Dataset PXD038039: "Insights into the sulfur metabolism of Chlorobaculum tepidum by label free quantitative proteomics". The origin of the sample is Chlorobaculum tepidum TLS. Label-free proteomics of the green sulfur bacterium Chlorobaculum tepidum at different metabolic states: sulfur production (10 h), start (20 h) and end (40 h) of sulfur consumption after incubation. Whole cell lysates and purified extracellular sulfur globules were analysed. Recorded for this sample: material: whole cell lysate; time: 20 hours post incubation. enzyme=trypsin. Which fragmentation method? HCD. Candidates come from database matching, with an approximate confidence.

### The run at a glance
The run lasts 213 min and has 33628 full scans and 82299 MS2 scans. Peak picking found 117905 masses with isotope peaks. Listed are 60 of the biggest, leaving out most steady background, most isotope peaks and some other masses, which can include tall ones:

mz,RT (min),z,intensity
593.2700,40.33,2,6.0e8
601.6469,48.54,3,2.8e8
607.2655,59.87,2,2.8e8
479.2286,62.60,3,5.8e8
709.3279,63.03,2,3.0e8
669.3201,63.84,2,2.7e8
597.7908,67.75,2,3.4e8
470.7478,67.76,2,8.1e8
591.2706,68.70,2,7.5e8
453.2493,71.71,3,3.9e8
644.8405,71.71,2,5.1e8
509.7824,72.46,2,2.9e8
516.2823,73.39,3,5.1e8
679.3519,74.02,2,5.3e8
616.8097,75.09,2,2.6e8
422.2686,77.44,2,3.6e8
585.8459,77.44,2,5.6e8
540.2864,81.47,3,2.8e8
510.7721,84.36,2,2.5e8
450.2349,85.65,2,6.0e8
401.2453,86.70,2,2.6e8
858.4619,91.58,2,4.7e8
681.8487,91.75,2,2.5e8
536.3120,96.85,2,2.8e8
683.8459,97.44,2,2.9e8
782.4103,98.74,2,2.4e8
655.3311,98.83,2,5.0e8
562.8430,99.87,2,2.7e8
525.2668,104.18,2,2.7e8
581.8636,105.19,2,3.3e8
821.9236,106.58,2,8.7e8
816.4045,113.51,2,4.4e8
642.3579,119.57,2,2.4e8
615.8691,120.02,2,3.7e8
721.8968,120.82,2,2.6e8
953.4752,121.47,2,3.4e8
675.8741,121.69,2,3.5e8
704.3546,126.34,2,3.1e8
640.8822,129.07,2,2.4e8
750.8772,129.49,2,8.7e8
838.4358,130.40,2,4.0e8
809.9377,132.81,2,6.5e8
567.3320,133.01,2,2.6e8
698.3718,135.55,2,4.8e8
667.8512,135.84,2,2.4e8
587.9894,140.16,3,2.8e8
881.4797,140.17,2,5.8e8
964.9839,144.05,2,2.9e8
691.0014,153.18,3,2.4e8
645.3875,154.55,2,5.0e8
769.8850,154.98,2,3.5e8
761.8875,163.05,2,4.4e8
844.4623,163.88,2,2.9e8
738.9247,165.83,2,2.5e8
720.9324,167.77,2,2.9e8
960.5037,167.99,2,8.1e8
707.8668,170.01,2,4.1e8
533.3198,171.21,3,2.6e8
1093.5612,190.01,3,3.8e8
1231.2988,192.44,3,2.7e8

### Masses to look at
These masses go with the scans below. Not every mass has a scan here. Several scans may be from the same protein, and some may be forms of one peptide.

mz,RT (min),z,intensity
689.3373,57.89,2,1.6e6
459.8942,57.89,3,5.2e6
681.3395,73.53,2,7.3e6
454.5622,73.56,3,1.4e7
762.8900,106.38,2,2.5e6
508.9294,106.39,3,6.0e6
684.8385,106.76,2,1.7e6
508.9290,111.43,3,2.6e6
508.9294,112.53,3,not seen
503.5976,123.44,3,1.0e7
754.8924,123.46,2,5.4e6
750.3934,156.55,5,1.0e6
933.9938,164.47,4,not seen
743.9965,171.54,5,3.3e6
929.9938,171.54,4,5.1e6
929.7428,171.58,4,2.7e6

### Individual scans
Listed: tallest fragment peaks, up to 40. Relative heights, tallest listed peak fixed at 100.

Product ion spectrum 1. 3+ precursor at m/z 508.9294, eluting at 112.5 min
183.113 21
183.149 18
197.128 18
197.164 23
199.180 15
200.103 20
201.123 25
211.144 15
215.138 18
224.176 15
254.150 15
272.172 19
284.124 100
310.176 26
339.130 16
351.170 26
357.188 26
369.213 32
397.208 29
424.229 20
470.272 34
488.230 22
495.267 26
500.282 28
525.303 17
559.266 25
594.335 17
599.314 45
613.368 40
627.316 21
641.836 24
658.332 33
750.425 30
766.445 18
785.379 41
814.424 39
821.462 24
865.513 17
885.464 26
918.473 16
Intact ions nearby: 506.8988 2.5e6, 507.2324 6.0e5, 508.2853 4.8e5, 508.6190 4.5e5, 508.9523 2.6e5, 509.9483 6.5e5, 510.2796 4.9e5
Possible peptides:
1. RAEIEADIM(+15.99)AVYK (0.99)
From: Isocitrate dehydrogenase [NADP] (icd, Q8KFH5)
Annotated peaks: [(310.176, "y2"), (357.188, "b3"), (470.272, "b4"), (599.314, "b5"), (627.316, "y5"), (785.379, "b7")]
Probably co-isolated: KLPADIAGVVAHGM(+15.99)K, charge 3, m/z 508.28; its peaks: y3 351.170, y4 488.230, b5 525.303, y5 559.266, y6 658.332, b8 766.445, y8 814.424, b9 865.513, y9 885.464

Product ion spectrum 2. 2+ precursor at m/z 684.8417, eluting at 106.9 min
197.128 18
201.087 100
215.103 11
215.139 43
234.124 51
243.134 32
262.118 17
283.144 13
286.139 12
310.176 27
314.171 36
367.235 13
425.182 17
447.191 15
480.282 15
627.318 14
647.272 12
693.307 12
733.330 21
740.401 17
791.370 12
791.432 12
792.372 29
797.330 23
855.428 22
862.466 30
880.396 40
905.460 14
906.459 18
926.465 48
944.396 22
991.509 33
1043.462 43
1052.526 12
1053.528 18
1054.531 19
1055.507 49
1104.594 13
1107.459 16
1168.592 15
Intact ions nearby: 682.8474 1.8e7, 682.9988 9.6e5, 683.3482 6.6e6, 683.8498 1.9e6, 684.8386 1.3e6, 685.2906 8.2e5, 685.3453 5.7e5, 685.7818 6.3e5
Compared with scan 1, this peptide measures about 156.10 Da lighter. Shared peaks include that scan's y2 and y5. Shifted by that mass: that scan's b3 to 201.087 (b2 here), b4 to 314.171 (b3 here).
Possible peptides:
1. AEIEADIM(+15.99)AVYK (0.99)
From: Isocitrate dehydrogenase [NADP] (icd, Q8KFH5)
Annotated peaks: [(201.087, "b2"), (310.176, "y2"), (314.171, "b3"), (447.191, "internal ADIM(+15.99)"), (480.282, "y4"), (627.318, "y5"), (740.401, "y6"), (791.432, "y7-CH4SO"), (855.428, "y7"), (862.466, "y8-CH4SO"), (926.465, "y8"), (991.509, "y9-CH4SO"), (1055.507, "y9"), (1104.594, "y10-CH4SO"), (1168.592, "y10")]

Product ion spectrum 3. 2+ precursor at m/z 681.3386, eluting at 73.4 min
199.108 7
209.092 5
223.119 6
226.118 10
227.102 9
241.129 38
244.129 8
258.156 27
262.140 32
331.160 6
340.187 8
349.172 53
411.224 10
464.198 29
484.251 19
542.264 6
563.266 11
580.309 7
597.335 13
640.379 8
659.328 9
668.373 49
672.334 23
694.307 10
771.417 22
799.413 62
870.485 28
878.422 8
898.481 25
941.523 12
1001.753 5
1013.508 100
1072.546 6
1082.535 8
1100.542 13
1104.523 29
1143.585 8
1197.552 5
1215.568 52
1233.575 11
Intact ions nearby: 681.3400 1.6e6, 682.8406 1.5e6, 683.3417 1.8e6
Possible peptides:
1. TRPELAMVDSDK (0.99)
From: Isocitrate dehydrogenase [NADP] (icd, Q8KFH5)
Annotated peaks: [(199.108, "internal PE-CO"), (209.092, "internal PE-H2O"), (227.102, "internal PE"), (241.129, "b2-NH3"), (244.129, "y2-H2O"), (258.156, "b2"), (262.140, "y2"), (331.160, "y3-H2O"), (340.187, "internal PEL"), (349.172, "y3"), (411.224, "internal PELA"), (464.198, "y4"), (484.251, "b4"), (542.264, "b10-NH3++"), (563.266, "y5"), (580.309, "b5-NH3"), (597.335, "b5"), (640.379, "a6"), (668.373, "b6"), (672.334, "p-H2O++"), (694.307, "y6"), (771.417, "a7"), (799.413, "b7"), (870.485, "a8"), (878.422, "y8"), (898.481, "b8"), (1013.508, "b9"), (1072.546, "a10"), (1082.535, "b10-H2O"), (1100.542, "b10"), (1104.523, "y10"), (1197.552, "b11-H2O"), (1215.568, "b11")]

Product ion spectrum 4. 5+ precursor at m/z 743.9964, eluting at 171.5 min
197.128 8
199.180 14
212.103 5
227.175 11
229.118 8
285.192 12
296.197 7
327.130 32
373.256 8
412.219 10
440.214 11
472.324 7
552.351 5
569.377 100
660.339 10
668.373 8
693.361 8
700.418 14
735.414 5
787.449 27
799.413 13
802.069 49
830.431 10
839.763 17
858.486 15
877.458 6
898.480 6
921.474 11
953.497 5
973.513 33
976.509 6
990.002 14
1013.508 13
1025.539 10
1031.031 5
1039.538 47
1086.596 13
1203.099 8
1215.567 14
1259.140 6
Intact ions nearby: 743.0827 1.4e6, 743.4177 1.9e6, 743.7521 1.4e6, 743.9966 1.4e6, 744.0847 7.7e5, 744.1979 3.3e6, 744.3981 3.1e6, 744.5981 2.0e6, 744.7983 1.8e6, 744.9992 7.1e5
Compared with scan 3, the neutral mass is about 2354.28 Da heavier. Shared peaks include that scan's b6, b7, b8, b9 and b11.
Possible peptides:
1. TRPELAMVDSDKGITNLHVPNDIIIDASMPVVVR (0.99)
From: Isocitrate dehydrogenase [NADP] (icd, Q8KFH5)
Annotated peaks: [(197.128, "internal VP"), (199.180, "internal II-CO"), (212.103, "internal PN"), (227.175, "internal II"), (229.118, "internal DI"), (285.192, "y5++"), (296.197, "internal PVV"), (327.130, "internal PND"), (373.256, "y3"), (440.214, "internal PNDI"), (472.324, "y4"), (552.351, "y5-NH3"), (569.377, "y5"), (660.339, "b18+++"), (668.373, "b6"), (693.361, "b19+++"), (700.418, "y6"), (787.449, "y7"), (799.413, "b7"), (802.069, "b22+++"), (839.763, "b23+++"), (858.486, "y8"), (877.458, "b24+++"), (898.480, "b8"), (921.474, "b17++"), (953.497, "b26+++"), (973.513, "y9"), (990.002, "b18++"), (1013.508, "b9"), (1031.031, "b19-NH3++"), (1039.538, "b19++"), (1086.596, "y10"), (1215.567, "b11"), (1259.140, "b23++")]

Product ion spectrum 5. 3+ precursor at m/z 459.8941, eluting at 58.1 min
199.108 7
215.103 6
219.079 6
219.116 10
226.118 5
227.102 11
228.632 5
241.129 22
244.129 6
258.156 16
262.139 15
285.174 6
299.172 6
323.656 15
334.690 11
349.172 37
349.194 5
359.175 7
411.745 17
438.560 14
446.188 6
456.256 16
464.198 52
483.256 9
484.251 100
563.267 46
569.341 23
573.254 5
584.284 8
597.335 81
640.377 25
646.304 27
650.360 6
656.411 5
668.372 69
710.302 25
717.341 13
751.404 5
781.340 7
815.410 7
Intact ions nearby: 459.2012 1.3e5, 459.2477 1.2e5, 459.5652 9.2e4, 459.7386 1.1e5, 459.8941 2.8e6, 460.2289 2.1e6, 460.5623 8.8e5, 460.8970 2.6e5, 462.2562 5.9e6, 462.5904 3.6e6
Against scan 3, this peptide measures about 16.00 Da heavier. The peaks in common include that scan's b2, b4, b5, b6, y2, y3, y4 and y5. Shifted by that mass: that scan's b7 to 815.410, y6 to 710.302.
Possible peptides:
1. TRPELAM(+15.99)VDSDK (0.99)
From: Isocitrate dehydrogenase [NADP] (icd, Q8KFH5)
Annotated peaks: [(199.108, "internal PE-CO"), (215.103, "internal VD"), (219.079, "internal AM(+15.99)"), (227.102, "internal PE"), (241.129, "b2-NH3"), (244.129, "y2-H2O"), (258.156, "b2"), (262.139, "y2"), (299.172, "b5++"), (334.690, "b6++"), (349.172, "y3"), (438.560, "p-CH4SO+++"), (446.188, "y4-H2O"), (456.256, "a4"), (464.198, "y4"), (484.251, "b4"), (563.267, "y5"), (569.341, "a5"), (597.335, "b5"), (640.377, "a6"), (646.304, "y6-CH4SO"), (650.360, "b6-H2O"), (668.372, "b6"), (710.302, "y6"), (717.341, "y7-CH4SO"), (751.404, "b7-CH4SO"), (781.340, "y7"), (815.410, "b7")]

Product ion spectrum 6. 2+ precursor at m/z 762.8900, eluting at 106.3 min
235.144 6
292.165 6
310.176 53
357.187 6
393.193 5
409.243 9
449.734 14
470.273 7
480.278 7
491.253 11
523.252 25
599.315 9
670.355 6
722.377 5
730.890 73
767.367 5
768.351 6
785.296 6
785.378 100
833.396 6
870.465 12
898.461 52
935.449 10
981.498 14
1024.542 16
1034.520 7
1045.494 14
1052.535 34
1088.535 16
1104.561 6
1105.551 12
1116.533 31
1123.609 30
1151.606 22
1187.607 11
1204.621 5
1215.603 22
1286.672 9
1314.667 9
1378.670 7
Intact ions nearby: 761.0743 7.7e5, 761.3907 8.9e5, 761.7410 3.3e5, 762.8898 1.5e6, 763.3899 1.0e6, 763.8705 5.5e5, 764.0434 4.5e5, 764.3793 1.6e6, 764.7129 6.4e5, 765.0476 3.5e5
The same neutral mass as scan 1, at another charge, but 6 min earlier. Shared peaks include that scan's b3, b4, b5, b7 and y2.
Possible peptides:
1. RAEIEADIM(+15.99)AVYK (0.99)
From: Isocitrate dehydrogenase [NADP] (icd, Q8KFH5)
Annotated peaks: [(292.165, "y2-H2O"), (310.176, "y2"), (357.187, "b3"), (393.193, "b7++"), (409.243, "y3"), (449.734, "b8++"), (470.273, "b4"), (480.278, "y4"), (523.252, "b9++"), (599.315, "b5"), (670.355, "b6"), (730.890, "p-CH4SO++"), (767.367, "b7-H2O"), (768.351, "b7-NH3"), (785.378, "b7"), (870.465, "a8"), (898.461, "b8"), (981.498, "b9-CH4SO"), (1045.494, "b9"), (1052.535, "b10-CH4SO"), (1088.535, "a10"), (1116.533, "b10"), (1151.606, "b11-CH4SO"), (1187.607, "a11"), (1215.603, "b11"), (1314.667, "b12-CH4SO"), (1378.670, "b12")]

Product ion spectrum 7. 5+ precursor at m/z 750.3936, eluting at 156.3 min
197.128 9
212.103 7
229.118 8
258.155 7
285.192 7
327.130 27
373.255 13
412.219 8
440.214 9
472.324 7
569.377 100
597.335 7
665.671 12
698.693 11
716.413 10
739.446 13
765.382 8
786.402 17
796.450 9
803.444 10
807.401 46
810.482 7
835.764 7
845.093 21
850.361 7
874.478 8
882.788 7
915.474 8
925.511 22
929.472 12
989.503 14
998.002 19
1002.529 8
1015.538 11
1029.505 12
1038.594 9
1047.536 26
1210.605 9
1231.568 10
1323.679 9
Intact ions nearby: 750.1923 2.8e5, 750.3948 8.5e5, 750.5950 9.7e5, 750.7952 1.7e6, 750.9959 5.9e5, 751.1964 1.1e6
Compared with scan 4, this peptide measures about 31.99 Da heavier. The peaks in common include scan 4's y3, y4, y5 and y5++.
Possible peptides:
1. TRPELAM(+15.99)VDSDKGITNLHVPNDIIIDASM(+15.99)PVVVR (0.99)
From: Isocitrate dehydrogenase [NADP] (icd, Q8KFH5)
Annotated peaks: [(197.128, "internal VP"), (212.103, "internal PN"), (229.118, "internal DI"), (258.155, "b2"), (285.192, "y5++"), (327.130, "internal PND"), (373.255, "y3"), (440.214, "internal PNDI"), (472.324, "y4"), (569.377, "y5"), (597.335, "b5"), (665.671, "b18+++"), (698.693, "b19+++"), (716.413, "y6"), (739.446, "y7-CH4SO"), (765.382, "b14++"), (803.444, "y7"), (807.401, "b22+++"), (810.482, "y8-CH4SO"), (845.093, "b23+++"), (874.478, "y8"), (882.788, "b24+++"), (925.511, "y9-CH4SO"), (929.472, "b17++"), (989.503, "y9"), (998.002, "b18++"), (1029.505, "b9"), (1038.594, "y10-CH4SO"), (1047.536, "b19++"), (1210.605, "b22++"), (1231.568, "b11"), (1323.679, "b24++")]

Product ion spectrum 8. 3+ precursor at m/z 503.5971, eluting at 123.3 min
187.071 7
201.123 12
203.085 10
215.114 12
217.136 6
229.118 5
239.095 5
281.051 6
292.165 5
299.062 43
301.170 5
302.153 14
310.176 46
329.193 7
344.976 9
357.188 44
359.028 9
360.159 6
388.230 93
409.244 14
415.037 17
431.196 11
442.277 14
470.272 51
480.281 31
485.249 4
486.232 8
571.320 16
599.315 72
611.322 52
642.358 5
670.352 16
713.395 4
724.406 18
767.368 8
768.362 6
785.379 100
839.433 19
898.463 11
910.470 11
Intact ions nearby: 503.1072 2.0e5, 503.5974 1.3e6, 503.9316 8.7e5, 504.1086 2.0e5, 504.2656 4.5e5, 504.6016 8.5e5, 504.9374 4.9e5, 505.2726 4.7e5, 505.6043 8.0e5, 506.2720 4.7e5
Compared with scan 6, this peptide measures about 16.00 Da lighter. The peaks in common include scan 6's b4, b5, b6, b7, b8, y2, y3 and y4.
Possible peptides:
1. RAEIEADIMAVYK (0.99)
From: Isocitrate dehydrogenase [NADP] (icd, Q8KFH5)
Annotated peaks: [(187.071, "internal AD"), (201.123, "internal DI-CO"), (203.085, "internal MA"), (229.118, "internal DI"), (292.165, "y2-H2O"), (302.153, "internal MAV"), (310.176, "y2"), (329.193, "a3"), (357.188, "b3"), (360.159, "internal DIM"), (409.244, "y3"), (431.196, "internal ADIM"), (442.277, "a4"), (470.272, "b4"), (480.281, "y4"), (571.320, "a5"), (599.315, "b5"), (611.322, "y5"), (642.358, "a6"), (670.352, "b6"), (724.406, "y6"), (767.368, "b7-H2O"), (785.379, "b7"), (839.433, "y7"), (898.463, "b8"), (910.470, "y8")]

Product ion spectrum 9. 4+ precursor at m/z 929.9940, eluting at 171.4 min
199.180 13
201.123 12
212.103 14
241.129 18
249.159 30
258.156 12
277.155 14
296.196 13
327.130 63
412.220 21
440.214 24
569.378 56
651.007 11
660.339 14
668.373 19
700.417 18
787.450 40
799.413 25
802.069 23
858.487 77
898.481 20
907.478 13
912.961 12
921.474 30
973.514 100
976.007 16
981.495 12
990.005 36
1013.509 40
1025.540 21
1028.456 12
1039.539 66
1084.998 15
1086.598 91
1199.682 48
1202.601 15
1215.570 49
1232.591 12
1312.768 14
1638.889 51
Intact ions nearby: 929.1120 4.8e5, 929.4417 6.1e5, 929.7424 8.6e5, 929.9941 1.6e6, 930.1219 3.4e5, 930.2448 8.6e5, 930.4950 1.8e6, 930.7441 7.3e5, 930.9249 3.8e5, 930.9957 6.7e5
Possible peptides:
1. TRPELAMVDSDKGITNLHVPNDIIIDASMPVVVR with an M+1 precursor (0.99)
From: Isocitrate dehydrogenase [NADP] (icd, Q8KFH5)
Annotated peaks: [(212.103, "internal PN"), (241.129, "b2-NH3"), (258.156, "b2"), (296.196, "internal PVV"), (327.130, "internal PND"), (440.214, "internal PNDI"), (569.378, "y5"), (660.339, "b18+++"), (668.373, "b6"), (700.417, "y6"), (787.450, "y7"), (799.413, "b7"), (802.069, "b22+++"), (858.487, "y8"), (898.481, "b8"), (912.961, "b17-NH3++"), (921.474, "b17++"), (973.514, "y9"), (981.495, "b18-NH3++"), (990.005, "b18++"), (1013.509, "b9"), (1039.539, "b19++"), (1086.598, "y10"), (1199.682, "y11"), (1202.601, "b22++"), (1215.570, "b11"), (1312.768, "y12"), (1638.889, "y15")]

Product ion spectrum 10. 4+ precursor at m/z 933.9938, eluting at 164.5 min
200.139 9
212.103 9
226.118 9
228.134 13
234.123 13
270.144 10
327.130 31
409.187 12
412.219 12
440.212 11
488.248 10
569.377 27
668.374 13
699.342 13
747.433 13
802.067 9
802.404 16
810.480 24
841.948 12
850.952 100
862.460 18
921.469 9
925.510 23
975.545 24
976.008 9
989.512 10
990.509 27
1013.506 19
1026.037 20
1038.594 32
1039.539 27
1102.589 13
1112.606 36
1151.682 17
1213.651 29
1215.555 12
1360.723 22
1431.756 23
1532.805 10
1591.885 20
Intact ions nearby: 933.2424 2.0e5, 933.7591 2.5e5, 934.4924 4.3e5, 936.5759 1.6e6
Possible peptides:
1. TRPELAMVDSDKGITNLHVPNDIIIDASM(+15.99)PVVVR with an M+1 precursor (0.85)
From: Isocitrate dehydrogenase [NADP] (icd, Q8KFH5)
Annotated peaks: [(569.377, "y5"), (668.374, "b6"), (802.067, "b22+++"), (802.404, "b22+++ iso1"), (810.480, "y8-CH4SO"), (921.469, "b17++"), (925.510, "y9-CH4SO"), (989.512, "y9"), (990.509, "y9 iso1"), (1013.506, "b9"), (1038.594, "y10-CH4SO"), (1039.539, "b19++"), (1102.589, "y10"), (1151.682, "y11-CH4SO"), (1215.555, "b11"), (1532.805, "y28++")]

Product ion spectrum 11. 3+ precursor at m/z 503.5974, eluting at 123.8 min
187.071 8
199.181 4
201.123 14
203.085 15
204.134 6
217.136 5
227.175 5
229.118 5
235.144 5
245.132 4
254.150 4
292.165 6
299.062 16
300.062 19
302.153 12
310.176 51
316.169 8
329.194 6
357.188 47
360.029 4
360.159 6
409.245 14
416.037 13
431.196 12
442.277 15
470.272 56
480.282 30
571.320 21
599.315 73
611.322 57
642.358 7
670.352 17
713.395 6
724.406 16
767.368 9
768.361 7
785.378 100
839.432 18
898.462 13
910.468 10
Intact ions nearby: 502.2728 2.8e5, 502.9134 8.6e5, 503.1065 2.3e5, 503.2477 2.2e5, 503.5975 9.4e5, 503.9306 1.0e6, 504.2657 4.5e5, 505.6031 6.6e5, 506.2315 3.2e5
Same precursor as scan 8. The peaks in common include scan 8's b8, y2, y3, y4, y5, y6, y7 and y8.
Possible peptides:
1. RAEIEADIMAVYK (0.99)
From: Isocitrate dehydrogenase [NADP] (icd, Q8KFH5)
Annotated peaks: [(187.071, "internal AD"), (201.123, "internal DI-CO"), (203.085, "internal MA"), (217.136, "internal IM-CO"), (229.118, "internal DI"), (245.132, "internal IM"), (292.165, "y2-H2O"), (302.153, "internal MAV"), (310.176, "y2"), (316.169, "internal IMA"), (329.194, "a3"), (357.188, "b3"), (360.159, "internal DIM"), (409.245, "y3"), (431.196, "internal ADIM"), (442.277, "a4"), (470.272, "b4"), (480.282, "y4"), (571.320, "a5"), (599.315, "b5"), (611.322, "y5"), (642.358, "a6"), (670.352, "b6"), (724.406, "y6"), (767.368, "b7-H2O"), (785.378, "b7"), (839.432, "y7"), (898.462, "b8"), (910.468, "y8")]

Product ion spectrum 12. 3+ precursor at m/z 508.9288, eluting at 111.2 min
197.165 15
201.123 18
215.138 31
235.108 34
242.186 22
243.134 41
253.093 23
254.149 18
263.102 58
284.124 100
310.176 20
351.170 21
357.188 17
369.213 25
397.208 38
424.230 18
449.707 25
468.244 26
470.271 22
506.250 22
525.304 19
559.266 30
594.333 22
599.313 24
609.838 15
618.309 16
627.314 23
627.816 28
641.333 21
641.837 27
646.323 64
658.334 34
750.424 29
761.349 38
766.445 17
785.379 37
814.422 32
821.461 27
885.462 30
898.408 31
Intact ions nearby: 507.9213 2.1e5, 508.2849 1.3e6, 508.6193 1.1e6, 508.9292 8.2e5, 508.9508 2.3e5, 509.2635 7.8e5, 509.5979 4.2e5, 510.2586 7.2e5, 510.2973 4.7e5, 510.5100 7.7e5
The same neutral mass as scan 6, in a different charge state, but 5 min later. Shared peaks include that scan's b3, b4, b5, b7 and y2.
Possible peptides:
1. RAEIEADIM(+15.99)AVYK (0.90)
2. GTIEILHDPMEAAK (0.05)
From: Isocitrate dehydrogenase [NADP] (icd, Q8KFH5)
Annotated peaks (best match): [(310.176, "y2"), (357.188, "b3"), (470.271, "b4"), (599.313, "b5"), (627.314, "y5"), (785.379, "b7")]
Probably co-isolated: KLPADIAGVVAHGM(+15.99)K, charge 3, m/z 508.29; its peaks: b2 242.186, y3 351.170, b5 525.304, y5 559.266, y6 658.334, b8 766.445, y8 814.422, y9 885.462

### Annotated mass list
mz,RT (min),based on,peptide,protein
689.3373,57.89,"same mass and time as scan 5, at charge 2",TRPELAM(+15.99)VDSDK,icd
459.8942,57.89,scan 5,TRPELAM(+15.99)VDSDK,icd
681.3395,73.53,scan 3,TRPELAMVDSDK,icd
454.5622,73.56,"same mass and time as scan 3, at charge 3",TRPELAMVDSDK,icd
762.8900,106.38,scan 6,RAEIEADIM(+15.99)AVYK,icd
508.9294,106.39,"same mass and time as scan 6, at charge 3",RAEIEADIM(+15.99)AVYK,icd
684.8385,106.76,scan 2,AEIEADIM(+15.99)AVYK,icd
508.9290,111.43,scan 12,RAEIEADIM(+15.99)AVYK,icd
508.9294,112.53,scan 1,RAEIEADIM(+15.99)AVYK,icd
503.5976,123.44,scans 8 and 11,RAEIEADIMAVYK,icd
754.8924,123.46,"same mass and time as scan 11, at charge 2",RAEIEADIMAVYK,icd
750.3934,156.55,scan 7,TRPELAM(+15.99)VDSDKGITNLHVPNDIIIDASM(+15.99)PVVVR,icd
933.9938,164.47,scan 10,TRPELAMVDSDKGITNLHVPNDIIIDASM(+15.99)PVVVR with an M+1 precursor,icd
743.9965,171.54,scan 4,TRPELAMVDSDKGITNLHVPNDIIIDASMPVVVR,icd
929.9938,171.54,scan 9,TRPELAMVDSDKGITNLHVPNDIIIDASMPVVVR with an M+1 precursor,icd
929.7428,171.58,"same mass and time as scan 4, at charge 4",TRPELAMVDSDKGITNLHVPNDIIIDASMPVVVR,icd

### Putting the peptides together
- Scans 1, 2, 3, 4, 5, 6, 7, 8, 9, 10, 11 and 12: 4 peptides of Isocitrate dehydrogenase [NADP] (icd, Q8KFH5). These scans cover residues 313-359 of its 741 residues.